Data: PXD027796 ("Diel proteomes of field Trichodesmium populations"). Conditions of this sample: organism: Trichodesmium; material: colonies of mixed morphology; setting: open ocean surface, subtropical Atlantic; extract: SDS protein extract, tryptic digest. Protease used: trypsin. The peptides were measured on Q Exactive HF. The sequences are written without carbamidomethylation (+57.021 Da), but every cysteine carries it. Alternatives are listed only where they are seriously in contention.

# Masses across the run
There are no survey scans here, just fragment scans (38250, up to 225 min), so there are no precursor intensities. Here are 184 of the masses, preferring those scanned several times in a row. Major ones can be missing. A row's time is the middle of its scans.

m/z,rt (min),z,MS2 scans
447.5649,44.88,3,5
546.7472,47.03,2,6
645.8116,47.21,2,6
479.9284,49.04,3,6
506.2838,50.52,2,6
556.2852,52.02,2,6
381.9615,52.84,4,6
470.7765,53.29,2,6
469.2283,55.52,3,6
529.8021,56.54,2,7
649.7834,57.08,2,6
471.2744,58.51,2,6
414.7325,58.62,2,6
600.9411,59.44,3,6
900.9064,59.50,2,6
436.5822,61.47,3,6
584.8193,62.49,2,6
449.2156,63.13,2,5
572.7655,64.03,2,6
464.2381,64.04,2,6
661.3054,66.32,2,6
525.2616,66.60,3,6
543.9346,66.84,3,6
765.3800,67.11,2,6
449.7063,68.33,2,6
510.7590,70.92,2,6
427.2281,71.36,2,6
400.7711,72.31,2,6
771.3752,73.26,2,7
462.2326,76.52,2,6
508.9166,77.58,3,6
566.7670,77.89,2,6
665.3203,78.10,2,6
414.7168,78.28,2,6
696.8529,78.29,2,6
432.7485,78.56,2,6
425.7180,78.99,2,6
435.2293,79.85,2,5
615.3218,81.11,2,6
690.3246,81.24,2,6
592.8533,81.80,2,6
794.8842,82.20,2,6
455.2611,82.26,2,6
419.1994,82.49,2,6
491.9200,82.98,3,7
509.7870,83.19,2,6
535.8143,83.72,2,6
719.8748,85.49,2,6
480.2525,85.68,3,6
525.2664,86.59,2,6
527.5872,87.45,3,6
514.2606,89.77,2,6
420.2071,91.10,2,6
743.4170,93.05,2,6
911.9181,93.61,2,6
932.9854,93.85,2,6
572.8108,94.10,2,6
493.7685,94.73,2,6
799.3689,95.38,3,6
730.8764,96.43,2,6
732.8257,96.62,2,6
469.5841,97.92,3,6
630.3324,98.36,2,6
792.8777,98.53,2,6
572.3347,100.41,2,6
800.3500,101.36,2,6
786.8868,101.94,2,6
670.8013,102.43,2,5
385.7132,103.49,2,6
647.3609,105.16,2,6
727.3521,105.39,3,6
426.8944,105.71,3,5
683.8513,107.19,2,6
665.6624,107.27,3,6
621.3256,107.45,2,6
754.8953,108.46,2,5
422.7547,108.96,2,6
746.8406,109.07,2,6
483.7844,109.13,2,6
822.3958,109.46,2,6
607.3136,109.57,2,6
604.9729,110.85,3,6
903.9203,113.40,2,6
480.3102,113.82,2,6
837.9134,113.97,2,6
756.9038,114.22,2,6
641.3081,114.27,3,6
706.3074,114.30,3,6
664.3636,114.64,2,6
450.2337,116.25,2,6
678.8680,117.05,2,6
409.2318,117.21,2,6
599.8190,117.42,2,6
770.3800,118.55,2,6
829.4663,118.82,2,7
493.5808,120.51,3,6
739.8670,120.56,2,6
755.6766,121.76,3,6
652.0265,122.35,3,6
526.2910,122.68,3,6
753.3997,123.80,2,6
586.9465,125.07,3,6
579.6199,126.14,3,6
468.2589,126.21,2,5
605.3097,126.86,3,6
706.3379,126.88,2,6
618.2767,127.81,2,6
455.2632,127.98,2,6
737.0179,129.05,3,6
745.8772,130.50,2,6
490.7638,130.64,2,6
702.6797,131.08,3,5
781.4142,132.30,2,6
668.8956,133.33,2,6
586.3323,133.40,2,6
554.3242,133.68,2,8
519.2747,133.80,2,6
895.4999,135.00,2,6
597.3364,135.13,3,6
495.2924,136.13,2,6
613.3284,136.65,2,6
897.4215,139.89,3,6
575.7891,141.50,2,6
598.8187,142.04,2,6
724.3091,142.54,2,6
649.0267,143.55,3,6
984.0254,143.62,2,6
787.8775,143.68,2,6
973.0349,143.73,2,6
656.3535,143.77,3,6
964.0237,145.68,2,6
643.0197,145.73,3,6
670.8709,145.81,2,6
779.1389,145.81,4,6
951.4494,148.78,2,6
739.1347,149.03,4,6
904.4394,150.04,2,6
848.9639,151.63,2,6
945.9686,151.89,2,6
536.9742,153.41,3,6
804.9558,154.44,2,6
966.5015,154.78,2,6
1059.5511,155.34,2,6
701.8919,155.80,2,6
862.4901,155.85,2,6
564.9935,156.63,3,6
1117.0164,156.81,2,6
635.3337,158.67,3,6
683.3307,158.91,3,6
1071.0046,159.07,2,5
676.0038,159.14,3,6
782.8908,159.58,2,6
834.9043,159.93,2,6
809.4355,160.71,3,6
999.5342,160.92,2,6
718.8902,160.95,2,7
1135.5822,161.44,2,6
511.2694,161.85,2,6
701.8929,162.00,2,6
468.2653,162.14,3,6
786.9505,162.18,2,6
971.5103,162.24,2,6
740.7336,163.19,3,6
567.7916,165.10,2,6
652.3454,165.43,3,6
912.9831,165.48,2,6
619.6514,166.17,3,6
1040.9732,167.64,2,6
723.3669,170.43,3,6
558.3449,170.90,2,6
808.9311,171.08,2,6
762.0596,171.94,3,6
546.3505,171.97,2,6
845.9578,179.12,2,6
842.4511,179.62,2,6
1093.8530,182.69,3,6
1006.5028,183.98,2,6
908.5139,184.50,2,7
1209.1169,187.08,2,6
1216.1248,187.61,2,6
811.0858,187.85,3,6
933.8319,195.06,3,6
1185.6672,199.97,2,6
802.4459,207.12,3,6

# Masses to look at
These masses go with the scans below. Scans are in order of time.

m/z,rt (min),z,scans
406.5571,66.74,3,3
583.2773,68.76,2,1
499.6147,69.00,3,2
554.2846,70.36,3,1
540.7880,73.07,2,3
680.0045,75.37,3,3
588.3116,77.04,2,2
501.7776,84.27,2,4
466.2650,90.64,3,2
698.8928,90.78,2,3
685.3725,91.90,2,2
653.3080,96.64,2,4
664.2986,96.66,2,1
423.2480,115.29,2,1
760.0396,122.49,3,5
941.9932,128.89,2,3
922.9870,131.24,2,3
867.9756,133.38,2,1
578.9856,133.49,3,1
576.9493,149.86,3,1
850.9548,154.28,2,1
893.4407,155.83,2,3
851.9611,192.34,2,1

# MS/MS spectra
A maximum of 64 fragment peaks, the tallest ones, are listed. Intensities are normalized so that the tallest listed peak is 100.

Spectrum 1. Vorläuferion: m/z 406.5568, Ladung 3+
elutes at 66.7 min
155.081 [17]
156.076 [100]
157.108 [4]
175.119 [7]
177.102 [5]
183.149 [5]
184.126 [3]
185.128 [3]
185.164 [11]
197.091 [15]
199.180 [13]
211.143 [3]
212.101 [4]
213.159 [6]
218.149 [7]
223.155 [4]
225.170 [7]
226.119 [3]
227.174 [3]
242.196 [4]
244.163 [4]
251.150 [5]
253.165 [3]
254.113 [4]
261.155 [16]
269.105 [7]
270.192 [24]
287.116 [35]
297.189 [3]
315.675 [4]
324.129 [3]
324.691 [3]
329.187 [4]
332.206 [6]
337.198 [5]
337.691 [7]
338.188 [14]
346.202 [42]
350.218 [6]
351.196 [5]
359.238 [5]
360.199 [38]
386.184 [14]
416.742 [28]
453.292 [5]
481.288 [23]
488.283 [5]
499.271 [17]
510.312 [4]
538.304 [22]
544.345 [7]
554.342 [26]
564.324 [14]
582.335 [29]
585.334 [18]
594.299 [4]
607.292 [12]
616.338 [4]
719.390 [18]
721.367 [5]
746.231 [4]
Candidate sequences:
* RLPNTHLVMH: 99%
Peak assignments: y1 156.08, b3-H2O 2+ 175.12, int. LP-CO 183.15, b3 2+ 184.13, int. LV-CO 185.16, int. LP 211.14, int. PN 212.10, int. LV 213.16, int. HL-CO 223.16, a2 242.20, int. HL 251.15, b2-NH3 253.17, y2-H2O 269.11, b2 270.19, y2 287.12, b3-NH3 350.22, b6-H2O 2+ 351.20, b6 2+ 360.20, y3 386.18, b7 2+ 416.74, a4 453.29, b4 481.29, y4 499.27, a5 554.34, b5-H2O 564.32, b5 582.34, b6 719.39

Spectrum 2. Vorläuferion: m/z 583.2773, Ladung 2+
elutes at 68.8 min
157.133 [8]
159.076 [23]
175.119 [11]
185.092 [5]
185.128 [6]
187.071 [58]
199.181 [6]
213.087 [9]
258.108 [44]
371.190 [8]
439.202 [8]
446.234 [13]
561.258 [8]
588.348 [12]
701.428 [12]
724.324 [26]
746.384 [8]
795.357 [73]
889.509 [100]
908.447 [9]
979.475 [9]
Candidate sequences:
* DAAIAYDEAAR: 99%
Peak assignments: int. AI-CO 157.13, a2 159.08, y1 175.12, int. AI 185.13, b2 187.07, b3 258.11, b4 371.19, y4 446.23, y5 561.26, y6 724.32, y7 795.36, y8 908.45, y9 979.48

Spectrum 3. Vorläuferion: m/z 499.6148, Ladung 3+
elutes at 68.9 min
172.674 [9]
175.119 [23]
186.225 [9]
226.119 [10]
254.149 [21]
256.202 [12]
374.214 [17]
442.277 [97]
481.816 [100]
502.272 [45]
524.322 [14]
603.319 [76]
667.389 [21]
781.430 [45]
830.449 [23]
Candidate sequences:
* RATLPQNLTQAQR: 99%
Peak assignments: y1 175.12, int. PQ 226.12, y3 374.21, b4 442.28, y4 502.27, y5 603.32, b6 667.39, b7 781.43, y7 830.45

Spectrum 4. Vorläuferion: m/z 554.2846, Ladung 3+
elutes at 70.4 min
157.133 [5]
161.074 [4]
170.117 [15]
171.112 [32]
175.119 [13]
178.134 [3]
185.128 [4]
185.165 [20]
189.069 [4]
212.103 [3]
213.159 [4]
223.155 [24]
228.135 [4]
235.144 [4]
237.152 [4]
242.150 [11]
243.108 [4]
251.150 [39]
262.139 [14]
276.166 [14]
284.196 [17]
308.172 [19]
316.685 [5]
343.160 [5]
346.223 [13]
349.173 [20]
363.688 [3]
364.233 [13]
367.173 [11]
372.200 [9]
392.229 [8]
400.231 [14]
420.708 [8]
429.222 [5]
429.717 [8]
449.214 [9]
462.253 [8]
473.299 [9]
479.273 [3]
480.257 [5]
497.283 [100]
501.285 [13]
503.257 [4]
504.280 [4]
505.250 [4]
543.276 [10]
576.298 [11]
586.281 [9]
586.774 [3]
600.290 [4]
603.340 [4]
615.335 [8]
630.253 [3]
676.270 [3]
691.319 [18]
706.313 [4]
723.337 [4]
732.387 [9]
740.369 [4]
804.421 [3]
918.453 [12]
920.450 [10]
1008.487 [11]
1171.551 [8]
Candidate sequences:
* HLLHNQNLDNLSDK: 99%
Peak assignments: a2 223.16, b2 251.15, y2 262.14, b5 2+ 308.17, int. NLD 343.16, b3-H2O 346.22, y3 349.17, b6-NH3 2+ 363.69, b3 364.23, b6 2+ 372.20, b7-NH3 2+ 420.71, b7 2+ 429.22, y4 462.25, a4 473.30, b4 501.29, b9 2+ 543.28, y5 576.30, b10 2+ 600.29, b5 615.34, y6 691.32, y8 918.45

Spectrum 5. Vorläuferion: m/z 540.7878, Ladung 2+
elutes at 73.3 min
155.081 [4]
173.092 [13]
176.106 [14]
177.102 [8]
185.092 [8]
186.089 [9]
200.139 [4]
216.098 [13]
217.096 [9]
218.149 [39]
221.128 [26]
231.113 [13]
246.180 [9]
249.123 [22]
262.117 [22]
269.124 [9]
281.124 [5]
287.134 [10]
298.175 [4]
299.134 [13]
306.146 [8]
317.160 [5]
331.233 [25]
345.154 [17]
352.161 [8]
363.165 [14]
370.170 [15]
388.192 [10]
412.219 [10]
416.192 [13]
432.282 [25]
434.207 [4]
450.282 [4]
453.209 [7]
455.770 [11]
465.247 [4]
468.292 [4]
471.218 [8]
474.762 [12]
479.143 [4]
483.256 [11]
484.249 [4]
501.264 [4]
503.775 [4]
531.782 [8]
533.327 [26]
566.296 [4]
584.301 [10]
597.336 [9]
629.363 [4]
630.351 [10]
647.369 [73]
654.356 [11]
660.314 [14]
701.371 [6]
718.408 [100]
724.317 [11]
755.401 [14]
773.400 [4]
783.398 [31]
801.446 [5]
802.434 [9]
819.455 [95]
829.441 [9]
Candidate sequences:
* GGFTANTTLAK: 99%
Peak assignments: int. TA-H2O 155.08, int. TA 173.09, int. AN 186.09, y2-H2O 200.14, int. NT 216.10, y2 218.15, int. FT-CO 221.13, int. FT-H2O 231.11, int. FT 249.12, b3 262.12, int. TAN-H2O 269.12, int. TAN 287.13, int. GFT 306.15, y3 331.23, b4-H2O 345.15, b4 363.17, b5-H2O 416.19, y4 432.28, b5 434.21, y9-H2O 2+ 474.76, p-H2O 2+ 531.78, y5 533.33, y6-H2O 629.36, y6 647.37, y7 718.41, y8-H2O 801.45, y8-NH3 802.43, y8 819.46

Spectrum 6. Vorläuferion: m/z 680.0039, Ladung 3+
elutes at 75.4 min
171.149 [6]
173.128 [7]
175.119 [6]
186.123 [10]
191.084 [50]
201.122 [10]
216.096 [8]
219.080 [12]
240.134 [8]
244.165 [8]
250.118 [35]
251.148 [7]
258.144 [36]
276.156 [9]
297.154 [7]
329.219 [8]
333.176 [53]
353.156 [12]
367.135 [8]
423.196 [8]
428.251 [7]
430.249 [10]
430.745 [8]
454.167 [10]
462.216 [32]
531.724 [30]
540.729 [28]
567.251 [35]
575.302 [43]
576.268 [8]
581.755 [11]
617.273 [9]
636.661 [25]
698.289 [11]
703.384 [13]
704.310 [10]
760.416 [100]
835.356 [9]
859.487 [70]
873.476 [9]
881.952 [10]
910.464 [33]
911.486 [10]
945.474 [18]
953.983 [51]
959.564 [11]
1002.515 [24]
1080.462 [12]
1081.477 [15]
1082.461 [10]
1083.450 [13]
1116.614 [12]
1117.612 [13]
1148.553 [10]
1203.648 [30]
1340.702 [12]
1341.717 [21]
Candidate sequences:
* MSGGDHLHSGTVVGKLEGEK: 99%
Peak assignments: int. TV-CO 173.13, int. GK 186.12, a2 191.08, int. TV 201.12, b2 219.08, int. HL 251.15, y2-H2O 258.14, y2 276.16, y3 333.18, int. GGDH 367.14, int. GDHL 423.20, int. GKLE 428.25, y8 2+ 430.25, y4 462.22, b11-H2O 2+ 531.72, b11 2+ 540.73, y5 575.30, b7 698.29, y7 760.42, b8 835.36, y8 859.49, y17 2+ 881.95, y18 2+ 910.46, y19-NH3 2+ 945.47, y19 2+ 953.98, b11 1080.46, y11 1116.61, y11 M+1 1117.61, y12 1203.65, y13 1340.70

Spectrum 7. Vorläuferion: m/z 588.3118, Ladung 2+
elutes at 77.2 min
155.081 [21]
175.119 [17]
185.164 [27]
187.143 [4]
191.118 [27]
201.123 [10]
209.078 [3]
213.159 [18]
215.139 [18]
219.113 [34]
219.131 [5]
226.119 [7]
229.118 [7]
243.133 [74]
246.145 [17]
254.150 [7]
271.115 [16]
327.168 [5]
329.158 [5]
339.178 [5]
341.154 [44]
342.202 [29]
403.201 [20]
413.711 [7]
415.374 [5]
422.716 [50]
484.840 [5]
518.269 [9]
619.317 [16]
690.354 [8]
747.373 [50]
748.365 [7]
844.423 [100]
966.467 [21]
Candidate sequences:
* AFIPGATGQTGR: 99%
Peak assignments: int. PG 155.08, y1 175.12, a2 191.12, b2 219.11, int. PGA 226.12, int. PGAT 327.17, y9-H2O 2+ 413.71, y9 2+ 422.72, y5 518.27, y6 619.32, y7 690.35, y8 747.37, y9 844.42

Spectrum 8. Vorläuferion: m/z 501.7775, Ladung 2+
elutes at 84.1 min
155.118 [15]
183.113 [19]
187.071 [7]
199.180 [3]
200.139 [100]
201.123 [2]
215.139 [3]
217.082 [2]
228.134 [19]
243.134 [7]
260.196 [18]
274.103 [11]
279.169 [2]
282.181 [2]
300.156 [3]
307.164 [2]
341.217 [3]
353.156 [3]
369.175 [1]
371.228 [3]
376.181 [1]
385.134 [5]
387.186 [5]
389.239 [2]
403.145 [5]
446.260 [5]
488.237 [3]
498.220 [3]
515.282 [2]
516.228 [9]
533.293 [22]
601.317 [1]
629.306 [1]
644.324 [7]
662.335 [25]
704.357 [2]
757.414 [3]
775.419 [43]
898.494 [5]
Candidate sequences:
* NIIESGELK: 95%
Peak assignments: int. GE 187.07, a2 200.14, int. IE-CO 215.14, int. ES 217.08, b2 228.13, int. IE 243.13, y2 260.20, int. ESG 274.10, int. GEL 300.16, b3 341.22, y3-H2O 371.23, int. IESG 387.19, y3 389.24, int. ESGE 403.15, y4 446.26, y5-H2O 515.28, y5 533.29, y6-H2O 644.32, y6 662.34, y7-H2O 757.41, y7 775.42

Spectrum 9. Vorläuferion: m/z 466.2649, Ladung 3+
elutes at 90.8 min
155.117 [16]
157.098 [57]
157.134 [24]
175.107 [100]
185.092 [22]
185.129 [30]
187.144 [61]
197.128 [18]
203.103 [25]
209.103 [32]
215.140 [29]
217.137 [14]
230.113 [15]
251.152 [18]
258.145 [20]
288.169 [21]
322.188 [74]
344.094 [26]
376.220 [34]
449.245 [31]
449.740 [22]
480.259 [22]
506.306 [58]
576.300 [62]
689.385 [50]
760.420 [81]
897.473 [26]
Candidate sequences:
* TTLALHAIAETQK: 99%
Peak assignments: int. LA-CO 157.13, a2 175.11, b2-H2O 185.09, int. LA 185.13, int. TL-CO 187.14, int. TL-H2O 197.13, b2 203.10, int. HA 209.10, int. TL 215.14, int. TQ 230.11, int. LH 251.15, y2-NH3 258.15, int. ALH 322.19, y3 376.22, y8 2+ 449.25, y5 576.30, y6 689.39, y7 760.42, y8 897.47

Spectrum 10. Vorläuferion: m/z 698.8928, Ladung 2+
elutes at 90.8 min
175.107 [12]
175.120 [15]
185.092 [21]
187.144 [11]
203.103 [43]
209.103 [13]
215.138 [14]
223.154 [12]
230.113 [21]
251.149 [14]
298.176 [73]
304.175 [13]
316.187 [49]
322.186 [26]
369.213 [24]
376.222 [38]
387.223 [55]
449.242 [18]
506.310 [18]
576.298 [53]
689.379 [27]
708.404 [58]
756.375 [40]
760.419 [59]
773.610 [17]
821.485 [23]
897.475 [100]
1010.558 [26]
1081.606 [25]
Same neutral mass as scan 9, in a different charge state and at about the same time. The peaks in common include that scan's b2, y3, y5, y6, y7, y8 and y8 2+.
Candidate sequences:
* TTLALHAIAETQK: 99%
Peak assignments: a2 175.11, b2-H2O 185.09, int. TL-CO 187.14, b2 203.10, int. HA 209.10, int. TL 215.14, int. LH-CO 223.15, int. TQ 230.11, int. LH 251.15, b3-H2O 298.18, b3 316.19, int. ALH 322.19, b4-H2O 369.21, y3 376.22, b4 387.22, y8 2+ 449.24, y5 576.30, y6 689.38, b7 708.40, y7 760.42, b8 821.49, y8 897.48, y9 1010.56, y10 1081.61

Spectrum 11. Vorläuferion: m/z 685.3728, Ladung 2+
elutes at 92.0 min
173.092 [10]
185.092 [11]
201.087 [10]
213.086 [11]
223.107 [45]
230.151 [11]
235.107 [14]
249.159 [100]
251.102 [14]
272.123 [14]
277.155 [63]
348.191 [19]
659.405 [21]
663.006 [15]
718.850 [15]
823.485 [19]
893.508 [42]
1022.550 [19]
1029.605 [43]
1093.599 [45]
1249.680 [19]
Candidate sequences:
* IYAEAVLSM(+15.99)TKK: 70%
Peak assignments: int. AE-CO 173.09, int. AE 201.09, int. TK 230.15, int. YA 235.11, a2 249.16, int. AEA 272.12, b2 277.16, b3 348.19, y6-CH4SO 659.41, y8 893.51, y9 1022.55, y10 1093.60

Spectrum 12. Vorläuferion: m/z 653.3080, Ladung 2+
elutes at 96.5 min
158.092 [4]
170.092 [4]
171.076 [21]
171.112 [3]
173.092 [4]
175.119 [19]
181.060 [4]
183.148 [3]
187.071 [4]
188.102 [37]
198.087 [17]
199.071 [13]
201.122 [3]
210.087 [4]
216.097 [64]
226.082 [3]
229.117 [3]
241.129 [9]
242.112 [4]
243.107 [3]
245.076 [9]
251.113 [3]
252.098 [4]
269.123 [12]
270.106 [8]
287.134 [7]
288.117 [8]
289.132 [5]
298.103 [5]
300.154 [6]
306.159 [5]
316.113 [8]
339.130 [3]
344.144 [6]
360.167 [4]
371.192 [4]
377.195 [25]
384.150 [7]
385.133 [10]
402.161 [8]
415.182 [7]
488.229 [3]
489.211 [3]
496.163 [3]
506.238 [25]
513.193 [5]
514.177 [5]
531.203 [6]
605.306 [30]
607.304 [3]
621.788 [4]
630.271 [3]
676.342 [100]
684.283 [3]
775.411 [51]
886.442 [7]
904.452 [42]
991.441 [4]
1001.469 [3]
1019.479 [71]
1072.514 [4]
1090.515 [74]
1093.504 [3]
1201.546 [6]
Candidate sequences:
* NTADEVAVEAMR: 99%
Peak assignments: y1-NH3 158.09, int. VA 171.11, int. TA 173.09, y1 175.12, int. AD 187.07, a2 188.10, b2-H2O 198.09, b2-NH3 199.07, int. EV-CO 201.12, b2 216.10, int. EV 229.12, int. DE 245.08, b3-H2O 269.12, b3-NH3 270.11, b3 287.13, int. TAD 288.12, y2-NH3 289.13, int. ADE-H2O 298.10, int. EVA 300.15, y2 306.16, int. ADE 316.11, int. DEV 344.14, y3-NH3 360.17, int. AVEA 371.19, y3 377.20, b4-H2O 384.15, b4-NH3 385.13, b4 402.16, int. ADEV 415.18, y4-H2O 488.23, y4-NH3 489.21, y4 506.24, b5-H2O 513.19, b5-NH3 514.18, b5 531.20, y5 605.31, b6 630.27, y6 676.34, b7-NH3 684.28, y7 775.41, y8-H2O 886.44, y8 904.45, y9-H2O 1001.47, y9 1019.48, y10-H2O 1072.51, y10 1090.52

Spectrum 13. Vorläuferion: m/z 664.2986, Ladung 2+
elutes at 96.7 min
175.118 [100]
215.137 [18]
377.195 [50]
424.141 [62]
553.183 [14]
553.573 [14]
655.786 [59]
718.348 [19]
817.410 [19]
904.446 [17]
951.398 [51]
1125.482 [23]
Candidate sequences:
* NTADEVAVEAMR and a sodium ion in place of a proton (+21.982 Da), position not fixed by the fragments: 25%
Peak assignments: y1 175.12, y3 377.20, b4 424.14, b5 553.18, p-NH3 2+ 655.79, y8 904.45, b9 951.40

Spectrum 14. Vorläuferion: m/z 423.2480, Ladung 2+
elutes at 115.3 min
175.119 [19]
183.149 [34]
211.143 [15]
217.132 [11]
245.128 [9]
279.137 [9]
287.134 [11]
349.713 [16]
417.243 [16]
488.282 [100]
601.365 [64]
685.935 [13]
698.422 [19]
Candidate sequences:
* FPIAIER: 40%
* FPIALER: 40%
* FPLALER: 15%
I/L variants: identical fragment masses.
Peak assignments, assuming the first: y1 175.12, int. PI-CO 183.15, int. PI 211.14, a2 217.13, b2 245.13, y2-NH3 287.13, y6 2+ 349.71, y3 417.24, y4 488.28, y5 601.37, y6 698.42

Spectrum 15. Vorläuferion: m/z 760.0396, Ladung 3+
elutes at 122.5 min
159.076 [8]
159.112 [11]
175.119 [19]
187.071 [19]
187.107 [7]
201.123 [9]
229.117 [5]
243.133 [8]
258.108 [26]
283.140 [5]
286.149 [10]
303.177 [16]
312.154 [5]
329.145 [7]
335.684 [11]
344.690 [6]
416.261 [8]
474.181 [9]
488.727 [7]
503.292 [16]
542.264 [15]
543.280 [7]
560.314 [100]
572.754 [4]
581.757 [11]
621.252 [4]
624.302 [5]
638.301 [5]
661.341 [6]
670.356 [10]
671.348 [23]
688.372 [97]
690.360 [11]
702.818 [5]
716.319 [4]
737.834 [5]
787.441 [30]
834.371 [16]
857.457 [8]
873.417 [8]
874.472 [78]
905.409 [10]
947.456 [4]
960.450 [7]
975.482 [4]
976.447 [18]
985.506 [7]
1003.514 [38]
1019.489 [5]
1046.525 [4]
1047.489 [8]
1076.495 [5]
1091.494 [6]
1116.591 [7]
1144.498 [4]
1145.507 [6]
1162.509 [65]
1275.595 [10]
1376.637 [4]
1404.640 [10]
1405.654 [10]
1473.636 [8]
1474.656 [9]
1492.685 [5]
Candidate sequences:
* ADAAGRFPSSSDLESVQGSIQR: 99%
Peak assignments: a2 159.08, int. SV-CO 159.11, y1 175.12, b2 187.07, int. SV 187.11, int. SI 201.12, int. DL 229.12, int. LE 243.13, b3 258.11, y2-NH3 286.15, y2 303.18, b4 329.15, y6-H2O 2+ 335.68, y6 2+ 344.69, y3 416.26, int. PSSSD 474.18, y4 503.29, b6 542.26, y5 560.31, b12-H2O 2+ 572.75, b12 2+ 581.76, b13 2+ 638.30, y6-H2O 670.36, y6-NH3 671.35, y6 688.37, b14 2+ 702.82, y7 787.44, b9 873.42, y8 874.47, b10 960.45, y18 2+ 975.48, y9-H2O 985.51, y9 1003.51, a11 1019.49, y20 2+ 1046.53, b11 1047.49, y10 1116.59, b12-H2O 1144.50, b12-H2O M+1 1145.51, b12 1162.51, b13 1275.60, a14 1376.64, b14 1404.64, b14 M+1 1405.65

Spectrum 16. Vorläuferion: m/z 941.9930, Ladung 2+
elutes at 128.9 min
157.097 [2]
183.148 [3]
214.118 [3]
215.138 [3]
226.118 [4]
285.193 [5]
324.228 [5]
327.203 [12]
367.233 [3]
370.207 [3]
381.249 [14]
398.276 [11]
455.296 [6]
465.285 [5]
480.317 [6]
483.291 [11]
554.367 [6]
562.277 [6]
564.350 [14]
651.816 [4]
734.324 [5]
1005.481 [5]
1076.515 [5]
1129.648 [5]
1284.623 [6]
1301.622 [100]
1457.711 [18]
Candidate sequences:
* GVLGVGVPQATAVADCAAAR: 90%
Peak assignments: b2 157.10, int. GVG 214.12, int. PQ 226.12, b4 327.20, a6 455.30, b6-H2O 465.29, b6 483.29, b7-H2O 564.35, y7 734.32, y10 1005.48, y11 1076.52, y13 1301.62, y15 1457.71

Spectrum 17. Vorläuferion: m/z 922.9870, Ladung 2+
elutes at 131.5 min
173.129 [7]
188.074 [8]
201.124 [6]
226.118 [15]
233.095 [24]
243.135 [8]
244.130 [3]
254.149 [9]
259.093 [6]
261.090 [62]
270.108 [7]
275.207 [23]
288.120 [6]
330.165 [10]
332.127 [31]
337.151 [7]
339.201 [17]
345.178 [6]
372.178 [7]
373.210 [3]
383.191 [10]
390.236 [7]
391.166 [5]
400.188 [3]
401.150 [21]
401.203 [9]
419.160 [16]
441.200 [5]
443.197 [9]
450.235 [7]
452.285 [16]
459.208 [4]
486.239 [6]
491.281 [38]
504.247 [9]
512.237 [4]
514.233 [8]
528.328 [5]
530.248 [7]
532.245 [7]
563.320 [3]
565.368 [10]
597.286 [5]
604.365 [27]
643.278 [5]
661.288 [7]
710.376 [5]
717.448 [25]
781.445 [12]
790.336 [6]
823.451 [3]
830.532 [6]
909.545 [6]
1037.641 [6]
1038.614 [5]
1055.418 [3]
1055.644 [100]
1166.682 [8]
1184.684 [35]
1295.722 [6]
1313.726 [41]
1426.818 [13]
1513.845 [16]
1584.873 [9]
Candidate sequences:
* MEASLEEPQILITDKK: 99%
Peak assignments: int. SL-CO 173.13, int. SL 201.12, int. PQ 226.12, a2 233.10, int. LE 243.14, int. DK 244.13, int. EE 259.09, b2 261.09, int. EAS-H2O 270.11, y2 275.21, int. EAS 288.12, int. SLE 330.17, b3 332.13, int. PQI 339.20, int. TDK 345.18, int. LEE 372.18, y3-NH3 373.21, y3 390.24, a4 391.17, b4-H2O 401.15, int. EASL 401.20, b4 419.16, int. PQIL 452.29, int. SLEE 459.21, y4 491.28, a5 504.25, b5-H2O 514.23, y9 2+ 528.33, b5 532.25, int. PQILI 565.37, y5 604.37, b6-H2O 643.28, b6 661.29, y6 717.45, b7 790.34, y7 830.53, y9-H2O 1037.64, y9-NH3 1038.61, y9 1055.64, y10-H2O 1166.68, y10 1184.68, y11-H2O 1295.72, y11 1313.73, y12 1426.82, y13 1513.85, y14 1584.87

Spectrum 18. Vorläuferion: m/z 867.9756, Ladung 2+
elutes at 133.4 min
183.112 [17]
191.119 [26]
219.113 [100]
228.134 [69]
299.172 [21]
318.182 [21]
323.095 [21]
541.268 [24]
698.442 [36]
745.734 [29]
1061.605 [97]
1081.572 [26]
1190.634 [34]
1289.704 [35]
Candidate sequences:
* FAVQVEPEHPILIDK: 90%
Peak assignments: a2 191.12, b2 219.11, int. VQ 228.13, int. AVQ 299.17, b3 318.18, y6 698.44, y9 1061.61, y10 1190.63, y11 1289.70

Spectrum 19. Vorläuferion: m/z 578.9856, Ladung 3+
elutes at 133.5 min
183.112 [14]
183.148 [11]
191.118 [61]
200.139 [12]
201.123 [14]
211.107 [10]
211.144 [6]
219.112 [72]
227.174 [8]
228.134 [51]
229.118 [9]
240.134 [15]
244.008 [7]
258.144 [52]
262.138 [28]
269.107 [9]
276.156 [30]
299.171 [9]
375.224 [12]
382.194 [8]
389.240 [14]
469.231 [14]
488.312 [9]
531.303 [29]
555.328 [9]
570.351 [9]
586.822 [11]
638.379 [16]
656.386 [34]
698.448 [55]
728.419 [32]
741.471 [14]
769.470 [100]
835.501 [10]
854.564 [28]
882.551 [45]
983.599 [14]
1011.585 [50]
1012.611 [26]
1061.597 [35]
Same neutral mass as scan 18, in a different charge state and at about the same time. The peaks in common include scan 18's b2, y6 and y9.
Candidate sequences:
* FAVQVEPEHPILIDK: 99%
Peak assignments: a2 191.12, b2 219.11, y2 262.14, int. AVQ 299.17, y3 375.22, y4 488.31, y9 2+ 531.30, y10-H2O 2+ 586.82, y6 698.45, y7 835.50, y9 1061.60

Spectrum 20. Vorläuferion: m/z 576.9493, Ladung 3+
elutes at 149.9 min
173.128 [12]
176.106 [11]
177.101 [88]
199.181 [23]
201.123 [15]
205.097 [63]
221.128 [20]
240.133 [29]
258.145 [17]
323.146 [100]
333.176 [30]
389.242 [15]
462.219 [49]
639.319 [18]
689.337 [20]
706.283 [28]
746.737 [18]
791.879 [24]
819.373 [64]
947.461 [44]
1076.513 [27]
Candidate sequences:
* FGFTSLEKLEDEGEK: 99%
Peak assignments: int. SL-CO 173.13, a2 177.10, int. SL 201.12, b2 205.10, y2-H2O 258.15, y3 333.18, y4 462.22, y12 2+ 689.34, y6 706.28, b14 2+ 791.88, y7 819.37, y8 947.46, y9 1076.51

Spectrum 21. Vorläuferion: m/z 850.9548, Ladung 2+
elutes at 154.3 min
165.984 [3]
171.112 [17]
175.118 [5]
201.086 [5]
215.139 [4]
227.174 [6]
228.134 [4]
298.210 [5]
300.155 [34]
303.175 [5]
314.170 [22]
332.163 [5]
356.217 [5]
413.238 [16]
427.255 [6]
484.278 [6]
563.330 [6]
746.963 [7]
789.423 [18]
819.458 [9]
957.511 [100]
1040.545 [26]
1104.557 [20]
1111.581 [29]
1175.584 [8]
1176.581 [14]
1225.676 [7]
Candidate sequences:
* VAELLAM(+15.99)PAPEFIGAR: 99%
Peak assignments: b2 171.11, y1 175.12, int. AE 201.09, int. LL 227.17, int. LLA 298.21, b3 300.16, y3 303.18, int. AEL 314.17, int. LAM(+15.99) 332.16, int. ELL 356.22, b4 413.24, int. AELL 427.26, y5 563.33, y7 789.42, y9 957.51, y10-CH4SO 1040.55, y10 1104.56, y11-CH4SO 1111.58, y11 1175.58

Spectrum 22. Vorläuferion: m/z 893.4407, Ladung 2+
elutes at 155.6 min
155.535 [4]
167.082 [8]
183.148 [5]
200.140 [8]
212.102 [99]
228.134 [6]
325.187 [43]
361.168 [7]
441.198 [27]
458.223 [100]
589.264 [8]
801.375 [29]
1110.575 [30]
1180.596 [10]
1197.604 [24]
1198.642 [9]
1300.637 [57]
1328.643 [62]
Candidate sequences:
* GLDRETEPVLSMPNLD: 90%
Peak assignments: int. NL-CO 200.14, int. PN 212.10, int. NL 228.13, int. PNL 325.19, y3 361.17, y4-NH3 441.20, y4 458.22, y5 589.26, b7 801.38, b10 1110.58, b11-NH3 1180.60, b11 1197.60, b12 1328.64

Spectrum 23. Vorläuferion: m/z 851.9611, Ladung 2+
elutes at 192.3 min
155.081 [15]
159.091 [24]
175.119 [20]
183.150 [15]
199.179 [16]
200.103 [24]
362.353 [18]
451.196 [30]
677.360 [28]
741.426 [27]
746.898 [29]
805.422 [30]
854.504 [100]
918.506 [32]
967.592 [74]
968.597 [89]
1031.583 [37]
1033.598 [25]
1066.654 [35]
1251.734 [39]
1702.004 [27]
Candidate sequences:
* AAGSTGQVLLQLLEM(+15.99)R: 90%
Peak assignments: y1 175.12, b3 200.10, y3 451.20, y5 677.36, y6-CH4SO 741.43, y6 805.42, y7-CH4SO 854.50, y7 918.51, y8-CH4SO 967.59, y8-CH4SO M+1 968.60, y8 1031.58, y9-CH4SO 1066.65, y11-CH4SO 1251.73

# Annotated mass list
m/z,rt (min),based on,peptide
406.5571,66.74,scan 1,RLPNTHLVMH
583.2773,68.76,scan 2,DAAIAYDEAAR
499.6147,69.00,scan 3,RATLPQNLTQAQR
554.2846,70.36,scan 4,HLLHNQNLDNLSDK
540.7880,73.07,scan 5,GGFTANTTLAK
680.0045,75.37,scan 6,MSGGDHLHSGTVVGKLEGEK
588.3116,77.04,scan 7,AFIPGATGQTGR
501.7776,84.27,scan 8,NIIESGELK
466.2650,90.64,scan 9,TTLALHAIAETQK
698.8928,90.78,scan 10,TTLALHAIAETQK
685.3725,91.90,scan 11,IYAEAVLSM(+15.99)TKK (uncertain)
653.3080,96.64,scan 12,NTADEVAVEAMR
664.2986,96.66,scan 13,NTADEVAVEAMR with a sodium ion in place of a proton (+21.982 Da); the site is not settled (only a guess)
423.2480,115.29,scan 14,FPIAIER (I or L uncertain)
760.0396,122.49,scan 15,ADAAGRFPSSSDLESVQGSIQR
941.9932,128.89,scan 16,GVLGVGVPQATAVADCAAAR
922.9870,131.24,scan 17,MEASLEEPQILITDKK
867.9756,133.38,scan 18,FAVQVEPEHPILIDK
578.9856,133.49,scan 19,FAVQVEPEHPILIDK
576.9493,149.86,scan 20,FGFTSLEKLEDEGEK
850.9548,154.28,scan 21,VAELLAM(+15.99)PAPEFIGAR
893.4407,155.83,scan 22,GLDRETEPVLSMPNLD
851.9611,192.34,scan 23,AAGSTGQVLLQLLEM(+15.99)R